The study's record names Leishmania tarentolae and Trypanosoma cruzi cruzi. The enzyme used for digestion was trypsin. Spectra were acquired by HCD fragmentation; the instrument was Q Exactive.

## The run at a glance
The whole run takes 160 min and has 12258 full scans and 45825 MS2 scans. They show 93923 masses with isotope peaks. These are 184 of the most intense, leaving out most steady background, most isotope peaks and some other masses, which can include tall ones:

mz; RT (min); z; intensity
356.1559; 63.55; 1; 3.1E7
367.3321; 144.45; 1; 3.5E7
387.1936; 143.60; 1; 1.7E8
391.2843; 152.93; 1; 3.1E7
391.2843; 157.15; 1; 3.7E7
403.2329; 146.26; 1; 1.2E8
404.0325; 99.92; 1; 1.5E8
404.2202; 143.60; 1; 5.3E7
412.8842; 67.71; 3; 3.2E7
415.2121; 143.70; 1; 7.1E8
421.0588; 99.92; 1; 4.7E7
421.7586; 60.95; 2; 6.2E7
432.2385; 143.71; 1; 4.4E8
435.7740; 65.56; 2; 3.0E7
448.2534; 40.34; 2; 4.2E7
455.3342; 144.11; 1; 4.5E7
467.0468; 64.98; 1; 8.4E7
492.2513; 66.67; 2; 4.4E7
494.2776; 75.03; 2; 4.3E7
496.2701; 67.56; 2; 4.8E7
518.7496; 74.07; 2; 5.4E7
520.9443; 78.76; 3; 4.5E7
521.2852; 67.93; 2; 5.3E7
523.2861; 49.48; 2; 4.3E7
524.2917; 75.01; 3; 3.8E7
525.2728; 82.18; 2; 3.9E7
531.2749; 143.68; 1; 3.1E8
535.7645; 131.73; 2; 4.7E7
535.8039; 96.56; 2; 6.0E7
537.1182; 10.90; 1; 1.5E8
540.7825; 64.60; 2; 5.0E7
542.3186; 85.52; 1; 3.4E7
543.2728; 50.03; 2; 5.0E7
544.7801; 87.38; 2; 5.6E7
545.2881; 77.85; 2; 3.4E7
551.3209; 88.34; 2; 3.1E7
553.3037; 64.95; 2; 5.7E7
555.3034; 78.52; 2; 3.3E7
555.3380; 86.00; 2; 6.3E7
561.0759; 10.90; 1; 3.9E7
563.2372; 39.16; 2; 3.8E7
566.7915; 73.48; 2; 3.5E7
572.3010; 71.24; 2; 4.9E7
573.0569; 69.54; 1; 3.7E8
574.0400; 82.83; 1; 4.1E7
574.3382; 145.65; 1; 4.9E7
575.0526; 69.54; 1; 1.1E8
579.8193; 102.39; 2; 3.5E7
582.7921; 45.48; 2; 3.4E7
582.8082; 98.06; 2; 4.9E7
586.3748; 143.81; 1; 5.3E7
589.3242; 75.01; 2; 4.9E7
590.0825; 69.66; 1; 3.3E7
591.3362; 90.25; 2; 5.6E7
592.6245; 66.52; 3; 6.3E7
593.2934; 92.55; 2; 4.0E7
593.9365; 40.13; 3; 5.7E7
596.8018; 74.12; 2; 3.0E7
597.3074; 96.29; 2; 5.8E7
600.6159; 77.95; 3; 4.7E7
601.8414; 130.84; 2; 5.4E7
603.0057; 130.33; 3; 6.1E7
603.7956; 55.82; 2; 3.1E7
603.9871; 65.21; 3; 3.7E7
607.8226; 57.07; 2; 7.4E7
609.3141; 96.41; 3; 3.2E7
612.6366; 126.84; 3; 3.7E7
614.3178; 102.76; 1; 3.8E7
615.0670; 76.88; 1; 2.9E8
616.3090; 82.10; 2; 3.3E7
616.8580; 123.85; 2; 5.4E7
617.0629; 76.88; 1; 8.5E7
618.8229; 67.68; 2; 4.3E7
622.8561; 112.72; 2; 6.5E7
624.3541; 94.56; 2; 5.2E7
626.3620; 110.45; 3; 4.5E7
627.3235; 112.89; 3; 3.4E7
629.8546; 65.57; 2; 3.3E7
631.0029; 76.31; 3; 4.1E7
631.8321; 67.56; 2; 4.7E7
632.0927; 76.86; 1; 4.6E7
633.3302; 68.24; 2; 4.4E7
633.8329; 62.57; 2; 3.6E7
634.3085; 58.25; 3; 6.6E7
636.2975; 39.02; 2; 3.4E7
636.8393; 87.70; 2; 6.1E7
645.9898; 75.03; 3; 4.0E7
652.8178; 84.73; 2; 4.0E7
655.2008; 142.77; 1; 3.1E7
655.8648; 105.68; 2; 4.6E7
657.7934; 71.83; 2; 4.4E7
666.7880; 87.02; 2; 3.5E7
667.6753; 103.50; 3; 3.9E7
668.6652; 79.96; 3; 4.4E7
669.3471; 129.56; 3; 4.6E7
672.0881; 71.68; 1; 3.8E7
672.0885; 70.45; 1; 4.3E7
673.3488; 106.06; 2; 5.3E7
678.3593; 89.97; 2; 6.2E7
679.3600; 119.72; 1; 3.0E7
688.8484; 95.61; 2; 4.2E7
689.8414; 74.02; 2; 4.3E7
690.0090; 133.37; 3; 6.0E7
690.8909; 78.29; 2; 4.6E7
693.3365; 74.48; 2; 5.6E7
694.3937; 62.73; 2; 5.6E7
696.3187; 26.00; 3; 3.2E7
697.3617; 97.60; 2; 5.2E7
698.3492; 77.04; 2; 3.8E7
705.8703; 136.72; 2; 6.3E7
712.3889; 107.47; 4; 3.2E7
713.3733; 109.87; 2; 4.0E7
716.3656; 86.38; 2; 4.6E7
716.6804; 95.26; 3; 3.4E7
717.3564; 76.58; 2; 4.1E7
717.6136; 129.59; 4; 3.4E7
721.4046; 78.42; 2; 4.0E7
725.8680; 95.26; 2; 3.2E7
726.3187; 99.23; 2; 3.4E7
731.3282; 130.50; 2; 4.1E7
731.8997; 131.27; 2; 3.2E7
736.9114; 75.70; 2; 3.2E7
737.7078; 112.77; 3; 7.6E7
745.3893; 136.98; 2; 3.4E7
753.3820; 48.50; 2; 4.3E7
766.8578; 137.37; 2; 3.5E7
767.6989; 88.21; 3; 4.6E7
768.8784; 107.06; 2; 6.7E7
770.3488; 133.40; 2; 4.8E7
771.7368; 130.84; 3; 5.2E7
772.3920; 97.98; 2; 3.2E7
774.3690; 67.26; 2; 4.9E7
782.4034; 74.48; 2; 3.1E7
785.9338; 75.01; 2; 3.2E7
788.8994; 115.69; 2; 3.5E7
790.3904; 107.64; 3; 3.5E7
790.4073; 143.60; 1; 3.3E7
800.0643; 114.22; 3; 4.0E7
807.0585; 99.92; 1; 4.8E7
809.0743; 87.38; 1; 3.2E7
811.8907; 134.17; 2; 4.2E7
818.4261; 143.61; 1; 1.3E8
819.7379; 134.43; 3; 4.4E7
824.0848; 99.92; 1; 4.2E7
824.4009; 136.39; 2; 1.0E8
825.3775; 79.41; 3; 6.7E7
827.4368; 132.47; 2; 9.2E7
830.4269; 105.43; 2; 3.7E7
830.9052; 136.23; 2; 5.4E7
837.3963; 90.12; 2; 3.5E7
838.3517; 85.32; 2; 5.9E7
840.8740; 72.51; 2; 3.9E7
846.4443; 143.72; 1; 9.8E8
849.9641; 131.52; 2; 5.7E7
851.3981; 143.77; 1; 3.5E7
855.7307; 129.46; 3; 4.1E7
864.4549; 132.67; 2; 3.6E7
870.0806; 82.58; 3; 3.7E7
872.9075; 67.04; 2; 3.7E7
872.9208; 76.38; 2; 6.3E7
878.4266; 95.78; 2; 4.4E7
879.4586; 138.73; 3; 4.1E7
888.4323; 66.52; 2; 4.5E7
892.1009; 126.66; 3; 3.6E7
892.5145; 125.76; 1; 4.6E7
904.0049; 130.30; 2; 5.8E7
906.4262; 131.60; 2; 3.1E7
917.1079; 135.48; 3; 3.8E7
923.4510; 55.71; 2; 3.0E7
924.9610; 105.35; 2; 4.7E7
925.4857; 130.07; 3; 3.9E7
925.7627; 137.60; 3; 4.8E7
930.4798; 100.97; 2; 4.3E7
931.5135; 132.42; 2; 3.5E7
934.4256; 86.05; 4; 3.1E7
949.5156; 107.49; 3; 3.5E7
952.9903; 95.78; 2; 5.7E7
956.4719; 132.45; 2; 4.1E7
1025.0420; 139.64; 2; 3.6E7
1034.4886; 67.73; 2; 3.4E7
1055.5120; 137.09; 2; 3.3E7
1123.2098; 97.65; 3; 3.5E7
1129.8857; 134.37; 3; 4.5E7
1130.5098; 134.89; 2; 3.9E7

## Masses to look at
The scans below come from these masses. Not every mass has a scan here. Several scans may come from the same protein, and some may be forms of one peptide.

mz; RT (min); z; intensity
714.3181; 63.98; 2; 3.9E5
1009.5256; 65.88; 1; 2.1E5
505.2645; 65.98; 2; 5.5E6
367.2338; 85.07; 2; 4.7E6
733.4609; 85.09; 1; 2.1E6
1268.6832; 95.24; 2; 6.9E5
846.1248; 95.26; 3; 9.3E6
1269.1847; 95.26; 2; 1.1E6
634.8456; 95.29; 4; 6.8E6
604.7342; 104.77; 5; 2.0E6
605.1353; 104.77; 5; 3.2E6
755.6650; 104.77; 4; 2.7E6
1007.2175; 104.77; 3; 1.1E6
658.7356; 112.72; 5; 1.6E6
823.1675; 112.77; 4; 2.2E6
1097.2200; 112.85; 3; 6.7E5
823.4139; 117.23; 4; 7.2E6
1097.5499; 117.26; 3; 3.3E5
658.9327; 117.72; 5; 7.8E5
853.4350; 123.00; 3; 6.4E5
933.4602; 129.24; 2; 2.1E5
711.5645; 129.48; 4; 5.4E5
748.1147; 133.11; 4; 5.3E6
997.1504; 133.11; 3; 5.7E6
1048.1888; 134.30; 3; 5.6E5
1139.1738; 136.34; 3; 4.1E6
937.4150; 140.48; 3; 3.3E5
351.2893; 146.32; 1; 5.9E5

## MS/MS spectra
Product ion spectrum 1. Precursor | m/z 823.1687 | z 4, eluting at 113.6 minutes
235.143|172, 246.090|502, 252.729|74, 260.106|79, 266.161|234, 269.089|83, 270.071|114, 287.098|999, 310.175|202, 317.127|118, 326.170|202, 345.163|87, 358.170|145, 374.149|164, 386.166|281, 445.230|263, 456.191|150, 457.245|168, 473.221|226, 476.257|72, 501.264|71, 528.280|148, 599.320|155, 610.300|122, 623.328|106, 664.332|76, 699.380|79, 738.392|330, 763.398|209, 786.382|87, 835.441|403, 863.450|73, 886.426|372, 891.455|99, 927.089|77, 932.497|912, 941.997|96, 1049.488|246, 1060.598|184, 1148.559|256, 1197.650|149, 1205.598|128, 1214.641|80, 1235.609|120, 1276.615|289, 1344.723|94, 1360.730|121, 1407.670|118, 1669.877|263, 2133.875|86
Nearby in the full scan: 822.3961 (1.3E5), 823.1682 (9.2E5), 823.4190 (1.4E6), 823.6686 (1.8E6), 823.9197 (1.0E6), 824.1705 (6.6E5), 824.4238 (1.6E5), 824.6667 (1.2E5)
Assigned peaks:
y2+ 310.18
y3+ 457.25
y4+ 528.28
y5+ 599.32
y7+ 835.44
y8+ 932.50
y9+ 1060.60
y10+ 1197.65
y11+ 1344.72
y14+ 1669.88
y16++ 942.00
b3+ 287.10
b4+ 386.17
b9+ 886.43
b10+ 1049.49
b11+ 1148.56
b12+ 1205.60
b13+ 1276.62
b14+ 1407.67
b3-H2O+ 269.09
b3-NH3+ 270.07
a4+ 358.17
internal-MN 246.09
internal-GAM 260.11
internal-HK 266.16
internal-AMN 317.13
internal-PVE 326.17
internal-GAMN 374.15
internal-PHVAA 476.26
internal-PVEFH 610.30
internal-PHVAAF 623.33
internal-PVEFHK 738.39
Plausible peptides:
  NGDVGTDKVYVGAMNVPVEFHKPHVAAFYK (0.99)

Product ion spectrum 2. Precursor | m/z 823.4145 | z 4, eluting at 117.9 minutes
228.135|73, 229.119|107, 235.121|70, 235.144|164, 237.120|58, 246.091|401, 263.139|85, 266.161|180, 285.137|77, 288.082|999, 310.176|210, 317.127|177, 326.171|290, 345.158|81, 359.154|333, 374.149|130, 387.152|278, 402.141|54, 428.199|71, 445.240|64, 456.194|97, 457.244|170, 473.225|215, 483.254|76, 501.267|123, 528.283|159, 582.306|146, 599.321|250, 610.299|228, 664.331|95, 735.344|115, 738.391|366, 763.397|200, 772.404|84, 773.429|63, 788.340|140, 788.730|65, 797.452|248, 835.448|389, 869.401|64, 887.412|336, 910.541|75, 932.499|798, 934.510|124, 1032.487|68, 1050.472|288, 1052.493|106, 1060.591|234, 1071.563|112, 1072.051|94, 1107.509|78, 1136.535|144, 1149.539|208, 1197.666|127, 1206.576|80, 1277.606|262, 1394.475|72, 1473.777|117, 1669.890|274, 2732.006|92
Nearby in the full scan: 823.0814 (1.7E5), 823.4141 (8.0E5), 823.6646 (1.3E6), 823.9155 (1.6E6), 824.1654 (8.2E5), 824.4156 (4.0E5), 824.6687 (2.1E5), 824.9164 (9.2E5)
Compared with scan 1, the neutral mass is about 0.98 Da heavier. Recurring here: scan 1's y3+, y4+, y5+, y7+, y8+, y9+, y10+ and y14+. Moved by the same mass: that scan's b3+ to 288.08, b4+ to 387.15, b9+ to 887.41, b10+ to 1050.47, b11+ to 1149.54.
Assigned peaks:
y2+ 310.18
y3+ 457.24
y4+ 528.28
y5+ 599.32
y7+ 835.45
y8+ 932.50
y9+ 1060.59
y10+ 1197.67
y12+ 1473.78
y14+ 1669.89
y19++ 1071.56
b3+ 288.08
b4+ 387.15
b8+ 788.34
b9+ 887.41
b10+ 1050.47
b11+ 1149.54
b12+ 1206.58
b13+ 1277.61
b9-H2O+ 869.40
b21-NH3++ 1107.51
a4+ 359.15
internal-VGA 228.14
internal-VE 229.12
internal-PH 235.12
internal-VY-CO 235.14
internal-MN 246.09
internal-VY 263.14
internal-HK 266.16
internal-FH 285.14
internal-AMN 317.13
internal-PVE 326.17
internal-MNV 345.16
internal-GAMN 374.15
internal-PVEFH 610.30
internal-PVEFHK 738.39
Plausible peptides:
  N(deam)GDVGTDKVYVGAMNVPVEFHKPHVAAFYK (0.98)

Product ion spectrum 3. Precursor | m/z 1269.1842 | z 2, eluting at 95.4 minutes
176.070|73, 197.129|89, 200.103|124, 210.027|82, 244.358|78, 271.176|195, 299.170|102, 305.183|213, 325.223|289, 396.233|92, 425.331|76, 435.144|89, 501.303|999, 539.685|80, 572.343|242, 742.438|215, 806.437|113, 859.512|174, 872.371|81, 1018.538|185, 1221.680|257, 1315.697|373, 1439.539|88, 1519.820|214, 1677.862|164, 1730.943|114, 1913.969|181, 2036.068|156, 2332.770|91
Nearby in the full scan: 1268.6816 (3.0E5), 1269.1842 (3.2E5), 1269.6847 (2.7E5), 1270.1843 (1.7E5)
Assigned peaks:
y3+ 305.18
y5+ 501.30
y6+ 572.34
y8+ 806.44
y10+ 1018.54
y13+ 1315.70
y17+ 1677.86
y19+ 1913.97
b3+ 200.10
b4+ 299.17
b9+ 859.51
b13+ 1221.68
b18+ 1730.94
b21+ 2036.07
b8-H2O+ 742.44
a4+ 271.18
internal-VP 197.13
internal-PVK 325.22
Plausible peptides:
  AAGVPVKHVSAGFPVTPDAYAPVGTK at M+1 (0.90)

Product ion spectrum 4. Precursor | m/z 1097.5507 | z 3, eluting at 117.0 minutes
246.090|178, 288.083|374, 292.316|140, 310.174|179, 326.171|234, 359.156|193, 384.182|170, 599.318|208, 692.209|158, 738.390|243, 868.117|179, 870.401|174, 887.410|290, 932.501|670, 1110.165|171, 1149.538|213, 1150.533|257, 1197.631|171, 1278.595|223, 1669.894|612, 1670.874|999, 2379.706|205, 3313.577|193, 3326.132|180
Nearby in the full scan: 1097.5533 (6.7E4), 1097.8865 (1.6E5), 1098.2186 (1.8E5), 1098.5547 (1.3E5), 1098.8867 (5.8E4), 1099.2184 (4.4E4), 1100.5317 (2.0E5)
The same neutral mass as scan 2, at another charge. The peaks in common include that scan's b3+, b9+, b11+, y2+, y5+, y8+ and y14+.
Assigned peaks:
y2+ 310.17
y5+ 599.32
y8+ 932.50
y10+ 1197.63
y14+ 1669.89
b3+ 288.08
b9+ 887.41
b11+ 1149.54
b9-NH3+ 870.40
internal-MN 246.09
internal-PVE 326.17
internal-PVEFHK 738.39
b11+ M+1 1150.53
Plausible peptides:
  N(deam)GDVGTDKVYVGAMNVPVEFHKPHVAAFYK (0.85)

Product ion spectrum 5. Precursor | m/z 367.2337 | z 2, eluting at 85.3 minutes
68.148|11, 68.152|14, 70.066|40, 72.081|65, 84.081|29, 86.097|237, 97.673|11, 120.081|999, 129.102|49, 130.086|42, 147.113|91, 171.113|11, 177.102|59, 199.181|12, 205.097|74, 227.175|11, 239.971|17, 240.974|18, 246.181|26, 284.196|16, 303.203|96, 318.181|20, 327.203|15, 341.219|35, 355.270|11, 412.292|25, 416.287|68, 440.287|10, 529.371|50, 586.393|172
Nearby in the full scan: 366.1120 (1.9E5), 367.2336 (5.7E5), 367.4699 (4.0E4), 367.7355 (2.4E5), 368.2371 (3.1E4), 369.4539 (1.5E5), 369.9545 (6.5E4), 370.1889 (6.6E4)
Assigned peaks:
y1+ 147.11
y2+ 246.18
y3+ 303.20
y4+ 416.29
y5+ 529.37
y6+ 586.39
b2+ 205.10
b3+ 318.18
y1-H2O+ 129.10
y1-NH3+ 130.09
a2+ 177.10
internal-GL 171.11
internal-LI-CO 199.18
internal-LI 227.18
internal-GLI 284.20
internal-GLIG 341.22
immonium V 72.08
immonium K-NH3 84.08
immonium L/I 86.10
immonium F 120.08
Plausible peptides:
  FGLIGVK (0.99)

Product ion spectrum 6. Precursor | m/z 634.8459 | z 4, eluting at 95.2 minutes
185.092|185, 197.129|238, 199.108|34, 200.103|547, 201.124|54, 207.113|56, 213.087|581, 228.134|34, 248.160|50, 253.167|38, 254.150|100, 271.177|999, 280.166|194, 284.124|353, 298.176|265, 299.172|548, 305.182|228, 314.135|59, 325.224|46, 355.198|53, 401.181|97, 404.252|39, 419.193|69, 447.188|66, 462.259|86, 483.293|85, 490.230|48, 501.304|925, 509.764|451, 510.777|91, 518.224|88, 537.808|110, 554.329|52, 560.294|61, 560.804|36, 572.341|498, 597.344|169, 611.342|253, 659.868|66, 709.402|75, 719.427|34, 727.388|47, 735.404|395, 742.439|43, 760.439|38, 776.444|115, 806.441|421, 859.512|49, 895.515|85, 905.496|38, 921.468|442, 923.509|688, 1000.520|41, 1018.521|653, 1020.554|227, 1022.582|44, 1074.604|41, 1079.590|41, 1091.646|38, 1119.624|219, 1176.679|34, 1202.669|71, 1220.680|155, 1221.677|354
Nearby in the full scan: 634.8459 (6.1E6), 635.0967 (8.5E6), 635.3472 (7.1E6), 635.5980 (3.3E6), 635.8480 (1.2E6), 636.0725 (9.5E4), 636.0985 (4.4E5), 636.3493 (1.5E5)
Assigned peaks:
y2+ 248.16
y3+ 305.18
y4+ 404.25
y5+ 501.30
y6+ 572.34
y7+ 735.40
y8+ 806.44
y9+ 921.47
y10+ 1018.52
y10++ 509.76
y11++ 560.29
b3+ 200.10
b4+ 299.17
b9+ 859.51
b12+ 1074.60
b12++ 537.81
b13+ 1221.68
b13++ 611.34
b14++ 659.87
b15++ 709.40
y5-H2O+ 483.29
y6-H2O+ 554.33
y10-H2O+ 1000.52
b8-H2O+ 742.44
a4+ 271.18
internal-PD-CO 185.09
internal-VP 197.13
internal-TP 199.11
internal-VT 201.12
internal-PD 213.09
internal-AGV 228.13
internal-GVP 254.15
internal-PVT-H2O 280.17
internal-PDA 284.12
internal-PVT 298.18
internal-TPD 314.14
internal-PVK 325.22
internal-PVGT 355.20
internal-PDAY 447.19
internal-PDAYA 518.22
Plausible peptides:
  AAGVPVKHVSAGFPVTPDAYAPVGTK (0.99)

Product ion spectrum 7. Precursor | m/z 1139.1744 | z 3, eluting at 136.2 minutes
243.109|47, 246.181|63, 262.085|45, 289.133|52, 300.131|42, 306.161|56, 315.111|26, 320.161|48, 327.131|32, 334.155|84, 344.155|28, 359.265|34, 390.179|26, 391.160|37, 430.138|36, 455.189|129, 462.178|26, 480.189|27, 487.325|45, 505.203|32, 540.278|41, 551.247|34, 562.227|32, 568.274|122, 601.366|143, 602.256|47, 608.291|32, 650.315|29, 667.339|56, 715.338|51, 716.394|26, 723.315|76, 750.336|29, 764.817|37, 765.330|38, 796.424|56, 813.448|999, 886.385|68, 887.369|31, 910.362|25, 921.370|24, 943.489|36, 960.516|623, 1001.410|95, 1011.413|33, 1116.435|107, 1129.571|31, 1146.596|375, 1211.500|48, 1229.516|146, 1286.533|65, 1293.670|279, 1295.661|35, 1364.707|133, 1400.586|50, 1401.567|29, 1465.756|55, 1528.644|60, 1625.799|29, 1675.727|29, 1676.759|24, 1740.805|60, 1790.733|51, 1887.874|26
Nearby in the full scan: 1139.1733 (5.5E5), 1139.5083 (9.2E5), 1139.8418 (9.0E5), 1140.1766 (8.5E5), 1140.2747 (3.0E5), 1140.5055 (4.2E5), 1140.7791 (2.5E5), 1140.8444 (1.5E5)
Assigned peaks:
y2+ 246.18
y3+ 359.27
y4+ 487.33
y5+ 601.37
y6+ 716.39
y7+ 813.45
y8+ 960.52
y9+ 1146.60
y10+ 1293.67
y11+ 1364.71
y12+ 1465.76
y13+ 1625.80
y14+ 1740.81
y15+ 1887.87
b3+ 320.16
b4+ 480.19
b5+ 608.29
b6+ 723.32
b7+ 886.39
b8+ 1001.41
b9+ 1116.44
b10+ 1229.52
b11+ 1286.53
b12+ 1400.59
b13+ 1528.64
b13++ 764.82
b14+ 1675.73
b15+ 1790.73
y7-NH3+ 796.42
y8-NH3+ 943.49
y9-NH3+ 1129.57
b4-H2O+ 462.18
b10-H2O+ 1211.50
b15-NH3++ 887.37
internal-NQ 243.11
internal-TC(cam) 262.09
internal-C(cam)K 289.13
internal-GNQ 300.13
internal-FW-CO 306.16
internal-PDN 327.13
internal-FW 334.16
internal-TC(cam)K 390.18
internal-QFD 391.16
internal-PDNQ 455.19
internal-NQFD 505.20
internal-PDNQI 568.27
internal-PDNQIV 667.34
Plausible peptides:
  AFTC(cam)KDYDDLGNQFDC(cam)TAFWFPDNQIVK (0.99)

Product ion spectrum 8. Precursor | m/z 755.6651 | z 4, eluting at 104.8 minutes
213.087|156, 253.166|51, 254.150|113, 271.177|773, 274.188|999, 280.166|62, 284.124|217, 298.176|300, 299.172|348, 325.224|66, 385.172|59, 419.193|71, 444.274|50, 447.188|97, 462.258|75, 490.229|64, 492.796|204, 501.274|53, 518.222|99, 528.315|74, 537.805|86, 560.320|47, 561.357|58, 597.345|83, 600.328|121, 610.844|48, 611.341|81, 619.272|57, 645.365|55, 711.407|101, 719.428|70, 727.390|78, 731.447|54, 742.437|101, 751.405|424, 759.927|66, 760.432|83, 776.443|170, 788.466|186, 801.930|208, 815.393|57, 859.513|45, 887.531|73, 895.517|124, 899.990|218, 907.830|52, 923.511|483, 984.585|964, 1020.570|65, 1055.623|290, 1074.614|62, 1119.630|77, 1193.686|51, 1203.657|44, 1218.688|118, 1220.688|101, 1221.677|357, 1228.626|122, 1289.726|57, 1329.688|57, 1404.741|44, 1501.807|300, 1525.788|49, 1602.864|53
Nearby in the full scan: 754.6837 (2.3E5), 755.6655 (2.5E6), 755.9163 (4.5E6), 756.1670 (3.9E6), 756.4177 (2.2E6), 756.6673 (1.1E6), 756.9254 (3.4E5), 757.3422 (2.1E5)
Compared with scan 6, the neutral mass is about 483.28 Da heavier. The peaks in common include scan 6's b4+, b9+, b12+, b12++, b13+ and b13++. Moved by the same mass: that scan's y2+ to 731.45 (y6+ here), y3+ to 788.47 (y7+ here), y4+ to 887.53 (y8+ here), y5+ to 984.59 (y9+ here), y6+ to 1055.62 (y10+ here).
Assigned peaks:
y2+ 274.19
y6+ 731.45
y7+ 788.47
y8+ 887.53
y8++ 444.27
y9+ 984.59
y9++ 492.80
y10+ 1055.62
y10++ 528.32
y11+ 1218.69
y12+ 1289.73
y12++ 645.37
y13+ 1404.74
y14+ 1501.81
y14++ 751.41
y14+++ 501.27
y15+ 1602.86
y15++ 801.93
y17++ 899.99
y17+++ 600.33
y26+++ 907.83
b4+ 299.17
b9+ 859.51
b12+ 1074.61
b12++ 537.81
b13+ 1221.68
b13++ 611.34
b16++ 759.93
b8-H2O+ 742.44
b13-H2O+ 1203.66
a4+ 271.18
a13+ 1193.69
internal-PD 213.09
internal-GVP 254.15
internal-PVT-H2O 280.17
internal-PDA 284.12
internal-PVT 298.18
internal-PVK 325.22
internal-TPDA 385.17
internal-PDAY 447.19
internal-PDAYA 518.22
b16++ M+1 760.43
Plausible peptides:
  AAGVPVKHVSAGFPVTPDAYAPVGTKLDVR (0.99)

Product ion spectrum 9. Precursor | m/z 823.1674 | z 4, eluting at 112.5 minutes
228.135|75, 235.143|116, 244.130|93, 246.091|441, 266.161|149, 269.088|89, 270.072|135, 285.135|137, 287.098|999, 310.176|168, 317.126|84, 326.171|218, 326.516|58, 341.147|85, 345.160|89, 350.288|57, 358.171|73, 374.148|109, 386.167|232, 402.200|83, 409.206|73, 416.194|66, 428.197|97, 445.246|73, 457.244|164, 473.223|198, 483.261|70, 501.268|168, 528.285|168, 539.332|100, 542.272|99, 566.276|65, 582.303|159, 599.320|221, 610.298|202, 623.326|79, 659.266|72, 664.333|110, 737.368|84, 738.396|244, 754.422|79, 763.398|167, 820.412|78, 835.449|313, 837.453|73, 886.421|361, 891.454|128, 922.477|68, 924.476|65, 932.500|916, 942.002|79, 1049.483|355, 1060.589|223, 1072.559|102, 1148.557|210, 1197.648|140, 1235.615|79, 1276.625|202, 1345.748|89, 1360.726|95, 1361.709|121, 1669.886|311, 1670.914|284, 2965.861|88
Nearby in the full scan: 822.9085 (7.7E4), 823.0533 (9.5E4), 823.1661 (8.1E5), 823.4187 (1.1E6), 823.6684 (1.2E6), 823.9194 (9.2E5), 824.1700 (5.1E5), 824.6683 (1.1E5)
Same precursor as scan 1. Shared peaks include that scan's y4+, y5+, y7+, y8+, y9+, y10+, y14+ and y16++.
Assigned peaks:
y2+ 310.18
y3+ 457.24
y4+ 528.29
y5+ 599.32
y7+ 835.45
y8+ 932.50
y9+ 1060.59
y10+ 1197.65
y14+ 1669.89
y16++ 942.00
b3+ 287.10
b4+ 386.17
b7+ 659.27
b9+ 886.42
b10+ 1049.48
b11+ 1148.56
b13+ 1276.63
b3-H2O+ 269.09
b3-NH3+ 270.07
b11-NH3++ 566.28
a4+ 358.17
internal-VGA 228.14
internal-DK 244.13
internal-MN 246.09
internal-HK 266.16
internal-FH 285.14
internal-AMN 317.13
internal-PVE 326.17
internal-MNV 345.16
internal-GAMN 374.15
internal-GTDK 402.20
internal-AMNV 416.19
internal-EFHK 542.27
internal-PVEFH 610.30
internal-PHVAAF 623.33
internal-PVEFHK 738.40
Plausible peptides:
  NGDVGTDKVYVGAMNVPVEFHKPHVAAFYK (0.99)

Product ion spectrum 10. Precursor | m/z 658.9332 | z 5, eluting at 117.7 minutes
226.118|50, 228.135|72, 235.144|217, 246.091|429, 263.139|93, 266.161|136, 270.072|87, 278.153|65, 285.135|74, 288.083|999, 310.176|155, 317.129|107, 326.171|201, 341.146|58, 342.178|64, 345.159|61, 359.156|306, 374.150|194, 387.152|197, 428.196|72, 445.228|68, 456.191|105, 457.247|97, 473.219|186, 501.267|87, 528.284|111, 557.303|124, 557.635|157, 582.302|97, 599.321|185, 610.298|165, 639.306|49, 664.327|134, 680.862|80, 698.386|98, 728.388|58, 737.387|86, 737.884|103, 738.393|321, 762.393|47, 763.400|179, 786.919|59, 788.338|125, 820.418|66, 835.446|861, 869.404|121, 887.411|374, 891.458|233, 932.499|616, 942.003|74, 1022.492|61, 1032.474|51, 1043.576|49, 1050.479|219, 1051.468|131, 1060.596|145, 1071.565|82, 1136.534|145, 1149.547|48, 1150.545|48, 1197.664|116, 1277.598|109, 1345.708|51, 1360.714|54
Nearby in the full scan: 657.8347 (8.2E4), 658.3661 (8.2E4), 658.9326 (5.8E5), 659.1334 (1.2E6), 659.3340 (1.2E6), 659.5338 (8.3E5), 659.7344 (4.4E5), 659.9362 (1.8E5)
Same neutral mass as scan 4, at another charge. Recurring here: that scan's b3+, b9+, b11+, y2+, y5+ and y8+.
Assigned peaks:
y2+ 310.18
y3+ 457.25
y4+ 528.28
y5+ 599.32
y6+ 698.39
y7+ 835.45
y8+ 932.50
y9+ 1060.60
y10+ 1197.66
y12++ 737.39
y13++ 786.92
y14+++ 557.30
y16++ 942.00
y19++ 1071.57
b3+ 288.08
b4+ 387.15
b8+ 788.34
b9+ 887.41
b10+ 1050.48
b11+ 1149.55
b13+ 1277.60
b13++ 639.31
y5-NH3+ 582.30
y9-NH3+ 1043.58
y12-H2O++ 728.39
b3-H2O+ 270.07
b9-H2O+ 869.40
b10-H2O+ 1032.47
a4+ 359.16
internal-VGA 228.14
internal-VY-CO 235.14
internal-MN 246.09
internal-VY 263.14
internal-HK 266.16
internal-FH 285.14
internal-AMN 317.13
internal-PVE 326.17
internal-MNV 345.16
internal-GAMN 374.15
internal-PVEFH 610.30
internal-PVEFHK 738.39
y14+++ M+1 557.64
y12++ M+1 737.88
b11+ M+1 1150.55
Plausible peptides:
  N(deam)GDVGTDKVYVGAMNVPVEFHKPHVAAFYK (0.98)

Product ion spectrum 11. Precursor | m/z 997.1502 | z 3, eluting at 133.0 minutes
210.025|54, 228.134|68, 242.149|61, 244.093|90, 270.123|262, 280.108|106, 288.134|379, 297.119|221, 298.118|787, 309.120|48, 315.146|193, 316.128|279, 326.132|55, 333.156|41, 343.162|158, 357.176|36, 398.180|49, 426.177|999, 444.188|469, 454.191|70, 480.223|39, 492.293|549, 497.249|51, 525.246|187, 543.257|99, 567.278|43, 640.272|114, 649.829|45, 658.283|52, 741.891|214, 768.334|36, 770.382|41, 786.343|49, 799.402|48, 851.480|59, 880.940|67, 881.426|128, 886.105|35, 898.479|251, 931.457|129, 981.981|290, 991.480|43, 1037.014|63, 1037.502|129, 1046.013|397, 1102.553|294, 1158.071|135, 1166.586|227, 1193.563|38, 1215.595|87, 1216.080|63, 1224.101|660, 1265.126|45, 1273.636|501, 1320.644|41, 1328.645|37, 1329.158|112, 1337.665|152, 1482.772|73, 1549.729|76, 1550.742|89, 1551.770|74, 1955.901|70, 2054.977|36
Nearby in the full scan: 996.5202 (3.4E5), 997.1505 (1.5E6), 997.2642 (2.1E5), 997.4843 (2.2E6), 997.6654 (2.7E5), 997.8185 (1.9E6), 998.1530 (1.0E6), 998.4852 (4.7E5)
Assigned peaks:
y4+ 492.29
y6+ 770.38
y7+ 898.48
y10++ 649.83
y12+ 1482.77
y12++ 741.89
y13++ 799.40
y14++ 880.94
y15++ 931.46
y16++ 981.98
y17++ 1046.01
y18++ 1102.55
y19++ 1166.59
y20++ 1224.10
y21++ 1273.64
y22++ 1337.67
b2+ 316.13
b3+ 444.19
b4+ 543.26
b5+ 658.28
b6+ 786.34
y17-H2O++ 1037.01
y17-NH3++ 1037.50
y19-NH3++ 1158.07
y20-NH3++ 1215.60
y21-NH3++ 1265.13
y22-H2O++ 1328.65
y22-NH3++ 1329.16
b2-H2O+ 298.12
b3-H2O+ 426.18
b4-H2O+ 525.25
b5-H2O+ 640.27
b6-H2O+ 768.33
b7-H2O+ 881.43
a2+ 288.13
precursor-NH3+++ 991.48
internal-QV 228.13
internal-QL 242.15
internal-DQ 244.09
internal-WQ 315.15
internal-QVD 343.16
internal-DQL 357.18
Plausible peptides:
  EWQVDQLQTTYDAIREDKYDAFVR (0.99)

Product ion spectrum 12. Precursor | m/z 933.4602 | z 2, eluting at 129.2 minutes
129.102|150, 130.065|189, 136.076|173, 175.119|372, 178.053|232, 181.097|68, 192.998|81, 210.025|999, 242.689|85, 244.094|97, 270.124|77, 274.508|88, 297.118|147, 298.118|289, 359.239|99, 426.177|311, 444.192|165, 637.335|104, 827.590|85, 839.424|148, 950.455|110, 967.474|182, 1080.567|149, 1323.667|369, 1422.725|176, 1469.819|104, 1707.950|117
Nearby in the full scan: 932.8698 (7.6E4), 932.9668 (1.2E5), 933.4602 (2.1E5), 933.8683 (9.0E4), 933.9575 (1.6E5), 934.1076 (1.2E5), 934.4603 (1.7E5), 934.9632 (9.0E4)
Assigned peaks:
y1+ 175.12
y3+ 359.24
y5+ 637.34
y7+ 839.42
y8+ 967.47
y9+ 1080.57
y11+ 1323.67
y12+ 1422.73
b3+ 444.19
y8-NH3+ 950.46
b2-H2O+ 298.12
b3-H2O+ 426.18
internal-DQ 244.09
immonium Y 136.08
Plausible peptides:
  EWQVDQLQTTYDAIR (0.99)

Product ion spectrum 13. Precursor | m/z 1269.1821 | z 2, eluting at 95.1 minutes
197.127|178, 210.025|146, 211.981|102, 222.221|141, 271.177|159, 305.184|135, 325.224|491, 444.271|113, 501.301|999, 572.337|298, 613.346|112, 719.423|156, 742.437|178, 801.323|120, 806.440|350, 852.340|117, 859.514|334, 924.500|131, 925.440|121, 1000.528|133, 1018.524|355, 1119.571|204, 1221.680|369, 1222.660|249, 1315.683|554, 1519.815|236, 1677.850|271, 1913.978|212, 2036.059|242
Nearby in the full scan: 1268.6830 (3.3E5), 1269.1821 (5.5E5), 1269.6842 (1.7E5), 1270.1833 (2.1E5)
Assigned peaks:
y3+ 305.18
y5+ 501.30
y6+ 572.34
y8+ 806.44
y10+ 1018.52
y11+ 1119.57
y13+ 1315.68
y17+ 1677.85
y19+ 1913.98
b9+ 859.51
b13+ 1221.68
b21+ 2036.06
y10-H2O+ 1000.53
b8-H2O+ 742.44
internal-VP 197.13
internal-PVK 325.22
Plausible peptides:
  AAGVPVKHVSAGFPVTPDAYAPVGTK at M+1 (0.90)

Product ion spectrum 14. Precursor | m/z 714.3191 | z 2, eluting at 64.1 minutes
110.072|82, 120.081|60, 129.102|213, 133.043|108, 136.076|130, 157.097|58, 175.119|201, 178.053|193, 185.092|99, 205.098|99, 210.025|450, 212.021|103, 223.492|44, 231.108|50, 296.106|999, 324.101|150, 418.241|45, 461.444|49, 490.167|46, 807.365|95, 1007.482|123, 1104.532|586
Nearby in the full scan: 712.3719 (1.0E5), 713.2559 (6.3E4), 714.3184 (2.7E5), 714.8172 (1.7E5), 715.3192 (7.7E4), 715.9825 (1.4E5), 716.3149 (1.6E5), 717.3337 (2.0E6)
Assigned peaks:
y1+ 175.12
y3+ 418.24
y6+ 807.37
y8+ 1007.48
y9+ 1104.53
b2+ 324.10
a1+ 133.04
a2+ 296.11
internal-PS-CO 157.10
internal-PS 185.09
immonium Y 136.08
Plausible peptides:
  C(cam)YPSLMEEKDR (0.99)

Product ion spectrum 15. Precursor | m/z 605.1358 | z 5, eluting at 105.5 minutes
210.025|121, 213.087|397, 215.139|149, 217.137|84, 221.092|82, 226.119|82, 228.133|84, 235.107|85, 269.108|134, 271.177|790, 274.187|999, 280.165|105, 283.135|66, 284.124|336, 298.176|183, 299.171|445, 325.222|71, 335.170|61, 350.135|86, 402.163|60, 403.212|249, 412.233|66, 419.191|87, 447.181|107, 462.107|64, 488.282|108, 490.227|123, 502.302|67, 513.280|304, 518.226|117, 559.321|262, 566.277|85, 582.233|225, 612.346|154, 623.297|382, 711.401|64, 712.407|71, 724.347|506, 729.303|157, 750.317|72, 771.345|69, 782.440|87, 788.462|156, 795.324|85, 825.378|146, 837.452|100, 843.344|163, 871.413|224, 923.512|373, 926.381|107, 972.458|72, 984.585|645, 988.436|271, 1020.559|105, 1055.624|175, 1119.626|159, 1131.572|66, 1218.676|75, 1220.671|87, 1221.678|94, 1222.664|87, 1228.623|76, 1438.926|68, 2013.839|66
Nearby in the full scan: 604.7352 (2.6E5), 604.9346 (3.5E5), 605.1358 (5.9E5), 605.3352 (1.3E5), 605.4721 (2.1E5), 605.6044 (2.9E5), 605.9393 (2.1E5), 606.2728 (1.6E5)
Assigned peaks:
y2+ 274.19
y4+ 502.30
y7+ 788.46
y9+ 984.59
y10+ 1055.62
y11+ 1218.68
b4+ 299.17
b13+ 1221.68
a4+ 271.18
internal-AGV 228.13
internal-PVT-H2O 280.17
internal-PDA 284.12
internal-PVT 298.18
internal-PVK 325.22
internal-DAY 350.14
internal-PDAYA 518.23
Plausible peptides:
  AAGVPVKHVSAGFPVTPDAYAPVGTKLDVR at M+2 (0.90)

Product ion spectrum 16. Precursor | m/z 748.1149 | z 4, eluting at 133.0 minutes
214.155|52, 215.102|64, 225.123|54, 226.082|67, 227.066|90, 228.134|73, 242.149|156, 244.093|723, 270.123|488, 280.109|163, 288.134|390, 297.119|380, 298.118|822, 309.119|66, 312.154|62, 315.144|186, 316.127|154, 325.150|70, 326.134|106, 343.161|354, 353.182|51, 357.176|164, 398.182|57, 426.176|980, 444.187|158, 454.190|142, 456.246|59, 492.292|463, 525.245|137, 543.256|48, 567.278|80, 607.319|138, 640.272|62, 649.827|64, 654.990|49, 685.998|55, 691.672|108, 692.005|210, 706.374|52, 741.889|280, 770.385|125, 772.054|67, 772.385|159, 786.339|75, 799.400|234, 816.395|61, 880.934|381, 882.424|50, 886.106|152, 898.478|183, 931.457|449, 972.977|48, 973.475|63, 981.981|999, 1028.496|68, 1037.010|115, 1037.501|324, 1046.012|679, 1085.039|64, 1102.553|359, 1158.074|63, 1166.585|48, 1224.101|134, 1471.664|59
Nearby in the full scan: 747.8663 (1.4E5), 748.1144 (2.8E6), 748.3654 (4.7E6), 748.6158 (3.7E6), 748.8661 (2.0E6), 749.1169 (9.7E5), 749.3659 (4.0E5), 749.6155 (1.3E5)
Same neutral mass as scan 11, in a different charge state and at about the same time. Shared peaks include that scan's y13++, y14++, y15++, y16++, y17++, y18++, y19++ and y20++.
Assigned peaks:
y4+ 492.29
y5+ 607.32
y6+ 770.39
y7+ 898.48
y10++ 649.83
y11++ 706.37
y12++ 741.89
y13++ 799.40
y14++ 880.93
y15++ 931.46
y16++ 981.98
y16+++ 654.99
y17++ 1046.01
y18++ 1102.55
y19++ 1166.59
y20++ 1224.10
y20+++ 816.40
b2+ 316.13
b3+ 444.19
b4+ 543.26
b6+ 786.34
y16-H2O++ 972.98
y16-NH3++ 973.48
y17-H2O++ 1037.01
y17-NH3++ 1037.50
y19-NH3++ 1158.07
b2-H2O+ 298.12
b3-H2O+ 426.18
b4-H2O+ 525.25
b5-H2O+ 640.27
a2+ 288.13
internal-QL-CO 214.16
internal-VD 215.10
internal-QV 228.13
internal-QL 242.15
internal-DQ 244.09
internal-WQ 315.14
internal-QVD 343.16
internal-DQL 357.18
internal-VDQL 456.25
Plausible peptides:
  EWQVDQLQTTYDAIREDKYDAFVR (0.99)

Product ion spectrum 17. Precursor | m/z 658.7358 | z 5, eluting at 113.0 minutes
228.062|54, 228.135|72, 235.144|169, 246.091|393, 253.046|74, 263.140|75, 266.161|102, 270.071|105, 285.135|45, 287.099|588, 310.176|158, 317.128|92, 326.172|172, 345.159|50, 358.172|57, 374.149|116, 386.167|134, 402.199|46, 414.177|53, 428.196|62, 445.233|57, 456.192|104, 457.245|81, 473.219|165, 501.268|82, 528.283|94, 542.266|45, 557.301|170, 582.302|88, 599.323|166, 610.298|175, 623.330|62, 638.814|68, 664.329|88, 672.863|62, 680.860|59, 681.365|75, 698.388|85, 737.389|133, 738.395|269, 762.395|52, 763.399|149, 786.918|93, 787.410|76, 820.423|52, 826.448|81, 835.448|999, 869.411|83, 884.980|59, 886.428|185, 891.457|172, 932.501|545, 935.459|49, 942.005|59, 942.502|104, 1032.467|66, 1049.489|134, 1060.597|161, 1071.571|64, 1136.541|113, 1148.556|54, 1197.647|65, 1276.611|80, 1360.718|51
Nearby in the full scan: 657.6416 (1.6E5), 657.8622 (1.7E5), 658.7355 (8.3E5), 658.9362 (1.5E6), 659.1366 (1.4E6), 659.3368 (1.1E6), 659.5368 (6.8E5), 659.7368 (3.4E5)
The same neutral mass as scan 9, in a different charge state and at about the same time. Recurring here: scan 9's y3+, y4+, y5+, y7+, y8+, y9+, y10+ and y16++.
Assigned peaks:
y2+ 310.18
y3+ 457.25
y4+ 528.28
y5+ 599.32
y6+ 698.39
y7+ 835.45
y8+ 932.50
y9+ 1060.60
y10+ 1197.65
y11++ 672.86
y12++ 737.39
y13++ 786.92
y14+++ 557.30
y15++ 884.98
y16++ 942.01
b3+ 287.10
b4+ 386.17
b9+ 886.43
b10+ 1049.49
b11+ 1148.56
b13+ 1276.61
b13++ 638.81
y6-NH3+ 681.37
y14-H2O++ 826.45
b3-NH3+ 270.07
b9-NH3+ 869.41
b10-NH3+ 1032.47
a4+ 358.17
internal-VGA 228.14
internal-VY-CO 235.14
internal-MN 246.09
internal-VY 263.14
internal-HK 266.16
internal-FH 285.14
internal-AMN 317.13
internal-PVE 326.17
internal-MNV 345.16
internal-GAMN 374.15
internal-GTDK 402.20
internal-EFH 414.18
internal-PVEFH 610.30
internal-PHVAAF 623.33
internal-PVEFHK 738.40
y16++ M+1 942.50
Plausible peptides:
  NGDVGTDKVYVGAMNVPVEFHKPHVAAFYK (0.99)

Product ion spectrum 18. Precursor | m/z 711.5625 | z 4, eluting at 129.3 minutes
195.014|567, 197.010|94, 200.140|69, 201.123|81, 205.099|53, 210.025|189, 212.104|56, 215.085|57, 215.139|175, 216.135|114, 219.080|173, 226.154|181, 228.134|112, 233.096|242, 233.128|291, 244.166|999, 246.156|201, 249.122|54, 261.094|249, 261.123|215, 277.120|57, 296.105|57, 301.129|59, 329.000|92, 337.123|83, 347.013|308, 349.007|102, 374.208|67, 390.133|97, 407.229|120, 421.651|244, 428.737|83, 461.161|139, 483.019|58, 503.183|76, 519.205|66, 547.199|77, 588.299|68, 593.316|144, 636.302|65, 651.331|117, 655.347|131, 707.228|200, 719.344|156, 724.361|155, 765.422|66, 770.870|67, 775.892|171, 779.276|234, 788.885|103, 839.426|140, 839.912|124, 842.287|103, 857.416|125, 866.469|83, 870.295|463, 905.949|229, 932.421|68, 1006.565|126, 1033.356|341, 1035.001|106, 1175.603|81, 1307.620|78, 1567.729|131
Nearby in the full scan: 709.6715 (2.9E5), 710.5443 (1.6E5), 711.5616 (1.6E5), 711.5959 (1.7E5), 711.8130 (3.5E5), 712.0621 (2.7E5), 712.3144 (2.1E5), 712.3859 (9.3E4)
Assigned peaks:
y2+ 244.17
y3+ 407.23
y7+ 866.47
y10+ 1175.60
y10++ 588.30
y12++ 719.34
y13++ 775.89
y14++ 857.42
y15++ 905.95
b4+ 547.20
b5+ 707.23
b6+ 870.30
b7+ 1033.36
y2-H2O+ 226.15
a2+ 219.08
a4+ 519.21
internal-PYL 374.21
internal-YHC(cam) 461.16
internal-PYLFD 636.30
Plausible peptides:
  DMYHC(cam)YYPYLFDHGDKMSLYPK (0.99)

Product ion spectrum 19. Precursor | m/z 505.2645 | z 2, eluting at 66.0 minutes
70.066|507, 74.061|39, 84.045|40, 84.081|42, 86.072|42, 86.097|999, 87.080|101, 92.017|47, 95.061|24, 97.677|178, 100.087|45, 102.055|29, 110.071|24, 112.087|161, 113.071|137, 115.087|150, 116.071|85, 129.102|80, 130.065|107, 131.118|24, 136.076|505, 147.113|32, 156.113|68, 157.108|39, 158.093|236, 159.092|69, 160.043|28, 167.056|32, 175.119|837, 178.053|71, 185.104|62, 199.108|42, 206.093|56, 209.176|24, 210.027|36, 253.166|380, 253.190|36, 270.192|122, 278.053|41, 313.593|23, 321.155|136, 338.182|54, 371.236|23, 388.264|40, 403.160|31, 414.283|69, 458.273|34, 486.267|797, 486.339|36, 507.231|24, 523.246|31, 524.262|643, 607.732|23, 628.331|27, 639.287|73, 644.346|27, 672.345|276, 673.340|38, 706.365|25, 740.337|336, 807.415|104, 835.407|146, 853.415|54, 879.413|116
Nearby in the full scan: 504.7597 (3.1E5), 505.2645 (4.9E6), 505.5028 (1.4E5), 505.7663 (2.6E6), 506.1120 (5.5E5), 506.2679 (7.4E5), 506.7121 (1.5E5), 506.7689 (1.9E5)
Assigned peaks:
y1+ 175.12
y2+ 338.18
y3+ 524.26
y4+ 639.29
y5+ 740.34
b2+ 270.19
b3+ 371.24
b4+ 486.27
b5+ 672.35
b6+ 835.41
y1-H2O+ 157.11
y1-NH3+ 158.09
y2-NH3+ 321.16
y3-NH3+ 507.23
y6-NH3+ 879.41
b2-NH3+ 253.17
a4+ 458.27
a5+ 644.35
a6+ 807.42
internal-TDW 403.16
immonium T 74.06
immonium L/I 86.10
immonium R-NH3 112.09
immonium Y 136.08
immonium W 159.09
Plausible peptides:
  IRTDWYR (0.99)

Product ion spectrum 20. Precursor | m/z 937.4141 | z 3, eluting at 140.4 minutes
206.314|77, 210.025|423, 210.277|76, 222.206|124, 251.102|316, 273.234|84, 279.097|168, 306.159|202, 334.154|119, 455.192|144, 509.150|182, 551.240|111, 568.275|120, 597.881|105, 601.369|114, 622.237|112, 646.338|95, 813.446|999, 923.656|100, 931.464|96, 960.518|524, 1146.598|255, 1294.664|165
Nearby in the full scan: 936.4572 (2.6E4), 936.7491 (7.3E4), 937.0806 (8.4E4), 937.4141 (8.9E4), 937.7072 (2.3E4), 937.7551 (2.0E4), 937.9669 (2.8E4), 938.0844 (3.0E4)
Assigned peaks:
y5+ 601.37
y7+ 813.45
y8+ 960.52
y9+ 1146.60
b2+ 279.10
b4+ 509.15
b5+ 622.24
a2+ 251.10
internal-FW-CO 306.16
internal-FW 334.15
internal-PDNQ 455.19
internal-PDNQI 568.28
Plausible peptides:
  DYDDLGNQFDC(cam)TAFWFPDNQIVK at M+2 (0.85)

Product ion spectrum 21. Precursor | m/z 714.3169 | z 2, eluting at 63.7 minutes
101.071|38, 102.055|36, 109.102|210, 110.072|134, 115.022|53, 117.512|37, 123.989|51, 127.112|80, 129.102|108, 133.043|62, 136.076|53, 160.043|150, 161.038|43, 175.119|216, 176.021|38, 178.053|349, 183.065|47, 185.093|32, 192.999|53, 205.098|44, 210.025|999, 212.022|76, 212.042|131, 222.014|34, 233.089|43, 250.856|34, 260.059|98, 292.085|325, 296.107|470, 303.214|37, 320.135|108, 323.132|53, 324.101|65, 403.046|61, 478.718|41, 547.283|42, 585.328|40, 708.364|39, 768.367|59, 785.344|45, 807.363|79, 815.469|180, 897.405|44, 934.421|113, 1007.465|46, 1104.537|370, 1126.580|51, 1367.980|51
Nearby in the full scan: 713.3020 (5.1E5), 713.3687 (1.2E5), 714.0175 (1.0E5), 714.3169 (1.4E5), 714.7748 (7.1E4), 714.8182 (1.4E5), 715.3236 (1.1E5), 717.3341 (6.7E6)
Same precursor as scan 14 and at about the same time. Shared peaks include that scan's b2+, y1+, y6+, y8+ and y9+.
Assigned peaks:
y1+ 175.12
y4+ 547.28
y6+ 807.36
y8+ 1007.47
y9+ 1104.54
b2+ 324.10
a1+ 133.04
a2+ 296.11
immonium E 102.06
immonium Y 136.08
Plausible peptides:
  C(cam)YPSLMEEKDR (0.99)

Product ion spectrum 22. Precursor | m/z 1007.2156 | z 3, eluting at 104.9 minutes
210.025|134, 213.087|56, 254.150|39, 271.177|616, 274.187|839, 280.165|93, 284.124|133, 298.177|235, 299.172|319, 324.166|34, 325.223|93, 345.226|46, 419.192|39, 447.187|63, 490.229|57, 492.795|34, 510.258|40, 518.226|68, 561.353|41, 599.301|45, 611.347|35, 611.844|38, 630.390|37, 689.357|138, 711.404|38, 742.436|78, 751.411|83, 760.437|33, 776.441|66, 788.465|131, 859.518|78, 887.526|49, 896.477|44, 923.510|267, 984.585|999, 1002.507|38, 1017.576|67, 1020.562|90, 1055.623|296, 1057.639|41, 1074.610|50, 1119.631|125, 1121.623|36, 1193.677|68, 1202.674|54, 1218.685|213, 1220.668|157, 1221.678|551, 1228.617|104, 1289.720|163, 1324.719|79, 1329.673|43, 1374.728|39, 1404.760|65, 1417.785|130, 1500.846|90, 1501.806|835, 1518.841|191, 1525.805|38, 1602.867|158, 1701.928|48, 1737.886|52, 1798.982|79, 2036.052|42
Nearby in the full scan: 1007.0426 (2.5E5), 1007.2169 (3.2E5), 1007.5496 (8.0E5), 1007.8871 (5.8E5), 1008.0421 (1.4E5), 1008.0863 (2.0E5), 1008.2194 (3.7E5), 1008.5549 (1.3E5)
The same neutral mass as scan 8, in a different charge state and at about the same time. Shared peaks include scan 8's y9++, y10+, y11+, y12+, y13+, y14+, y14++ and y15+.
Assigned peaks:
y2+ 274.19
y5+ 630.39
y7+ 788.47
y8+ 887.53
y9+ 984.59
y9++ 492.80
y10+ 1055.62
y11+ 1218.69
y12+ 1289.72
y13+ 1404.76
y14+ 1501.81
y14++ 751.41
y15+ 1602.87
y16+ 1701.93
y17+ 1798.98
b4+ 299.17
b8+ 760.44
b9+ 859.52
b11+ 1017.58
b12+ 1074.61
b13+ 1221.68
b13++ 611.35
b15+ 1417.79
b16+ 1518.84
b21+ 2036.05
b8-H2O+ 742.44
b16-H2O+ 1500.85
a4+ 271.18
a13+ 1193.68
internal-PD 213.09
internal-GVP 254.15
internal-PVT-H2O 280.17
internal-PDA 284.12
internal-PVT 298.18
internal-HVS 324.17
internal-PVK 325.22
internal-PDAY 447.19
internal-PVTPD 510.26
internal-PDAYA 518.23
internal-PVKHV 561.35
b13++ M+1 611.84
Plausible peptides:
  AAGVPVKHVSAGFPVTPDAYAPVGTKLDVR (0.99)

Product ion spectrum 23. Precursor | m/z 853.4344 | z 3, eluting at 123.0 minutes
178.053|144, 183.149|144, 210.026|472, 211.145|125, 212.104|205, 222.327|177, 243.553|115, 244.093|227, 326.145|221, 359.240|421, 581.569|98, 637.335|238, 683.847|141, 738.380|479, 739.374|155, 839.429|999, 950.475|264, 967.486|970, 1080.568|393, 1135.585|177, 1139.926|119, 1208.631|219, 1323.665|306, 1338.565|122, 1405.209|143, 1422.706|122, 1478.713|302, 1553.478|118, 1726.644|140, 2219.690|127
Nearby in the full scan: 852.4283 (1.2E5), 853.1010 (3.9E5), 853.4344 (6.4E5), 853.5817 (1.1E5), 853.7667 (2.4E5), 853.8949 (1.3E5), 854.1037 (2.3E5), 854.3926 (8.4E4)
Assigned peaks:
y3+ 359.24
y5+ 637.34
y6+ 738.38
y7+ 839.43
y8+ 967.49
y9+ 1080.57
y10+ 1208.63
y11+ 1323.67
y12+ 1422.71
b2+ 211.15
b9+ 1135.59
b12++ 739.37
y8-NH3+ 950.48
a2+ 183.15
internal-PN 212.10
internal-DQ 244.09
internal-PNN 326.15
Plausible peptides:
  IPNNPREWQVDQLQTTYDAIR at M+1 (0.99)

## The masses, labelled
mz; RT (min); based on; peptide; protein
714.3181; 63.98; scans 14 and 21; C(cam)YPSLMEEKDR; Large ribosomal subunit protein uL3m (A0A640KS05)
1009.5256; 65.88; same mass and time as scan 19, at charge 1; IRTDWYR; Large ribosomal subunit protein uL3m (A0A640KS05)
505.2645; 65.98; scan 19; IRTDWYR; Large ribosomal subunit protein uL3m (A0A640KS05)
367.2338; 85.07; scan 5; FGLIGVK; Large ribosomal subunit protein uL3m (A0A640KS05)
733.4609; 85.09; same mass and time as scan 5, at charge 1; FGLIGVK; Large ribosomal subunit protein uL3m (A0A640KS05)
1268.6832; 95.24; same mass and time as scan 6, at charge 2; AAGVPVKHVSAGFPVTPDAYAPVGTK; Large ribosomal subunit protein uL3m (A0A640KS05)
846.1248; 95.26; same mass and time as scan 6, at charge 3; AAGVPVKHVSAGFPVTPDAYAPVGTK; Large ribosomal subunit protein uL3m (A0A640KS05)
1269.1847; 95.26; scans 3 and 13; AAGVPVKHVSAGFPVTPDAYAPVGTK at M+1; Large ribosomal subunit protein uL3m (A0A640KS05)
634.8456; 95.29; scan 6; AAGVPVKHVSAGFPVTPDAYAPVGTK; Large ribosomal subunit protein uL3m (A0A640KS05)
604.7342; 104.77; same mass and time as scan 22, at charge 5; AAGVPVKHVSAGFPVTPDAYAPVGTKLDVR; Large ribosomal subunit protein uL3m (A0A640KS05)
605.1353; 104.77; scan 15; AAGVPVKHVSAGFPVTPDAYAPVGTKLDVR at M+2; Large ribosomal subunit protein uL3m (A0A640KS05)
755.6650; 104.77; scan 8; AAGVPVKHVSAGFPVTPDAYAPVGTKLDVR; Large ribosomal subunit protein uL3m (A0A640KS05)
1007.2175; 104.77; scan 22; AAGVPVKHVSAGFPVTPDAYAPVGTKLDVR; Large ribosomal subunit protein uL3m (A0A640KS05)
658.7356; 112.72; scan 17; NGDVGTDKVYVGAMNVPVEFHKPHVAAFYK; Large ribosomal subunit protein uL3m (A0A640KS05)
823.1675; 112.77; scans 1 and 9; NGDVGTDKVYVGAMNVPVEFHKPHVAAFYK; Large ribosomal subunit protein uL3m (A0A640KS05)
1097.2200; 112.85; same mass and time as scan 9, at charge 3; NGDVGTDKVYVGAMNVPVEFHKPHVAAFYK; Large ribosomal subunit protein uL3m (A0A640KS05)
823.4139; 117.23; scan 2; N(deam)GDVGTDKVYVGAMNVPVEFHKPHVAAFYK; Large ribosomal subunit protein uL3m (A0A640KS05)
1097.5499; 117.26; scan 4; N(deam)GDVGTDKVYVGAMNVPVEFHKPHVAAFYK; Large ribosomal subunit protein uL3m (A0A640KS05)
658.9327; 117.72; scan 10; N(deam)GDVGTDKVYVGAMNVPVEFHKPHVAAFYK; Large ribosomal subunit protein uL3m (A0A640KS05)
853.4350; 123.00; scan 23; IPNNPREWQVDQLQTTYDAIR at M+1; Large ribosomal subunit protein uL3m (A0A640KS05)
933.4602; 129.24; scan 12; EWQVDQLQTTYDAIR; Large ribosomal subunit protein uL3m (A0A640KS05)
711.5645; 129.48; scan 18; DMYHC(cam)YYPYLFDHGDKMSLYPK; Large ribosomal subunit protein uL3m (A0A640KS05)
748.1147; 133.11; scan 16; EWQVDQLQTTYDAIREDKYDAFVR; Large ribosomal subunit protein uL3m (A0A640KS05)
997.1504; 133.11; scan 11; EWQVDQLQTTYDAIREDKYDAFVR; Large ribosomal subunit protein uL3m (A0A640KS05)
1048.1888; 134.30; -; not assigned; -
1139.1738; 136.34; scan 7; AFTC(cam)KDYDDLGNQFDC(cam)TAFWFPDNQIVK; Large ribosomal subunit protein uL3m (A0A640KS05)
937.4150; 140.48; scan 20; DYDDLGNQFDC(cam)TAFWFPDNQIVK at M+2; Large ribosomal subunit protein uL3m (A0A640KS05)
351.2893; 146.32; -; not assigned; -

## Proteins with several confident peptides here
- Scans 1, 2, 3, 4, 5, 6, 7, 8, 9, 10, 11, 12, 13, 14, 15, 16, 17, 18, 19, 20, 21, 22 and 23: 12 peptides of Large ribosomal subunit protein uL3m (LtaPh_2900300, A0A640KS05). These scans cover residues 30-99, 131-165 and 170-229 of its 467 residues.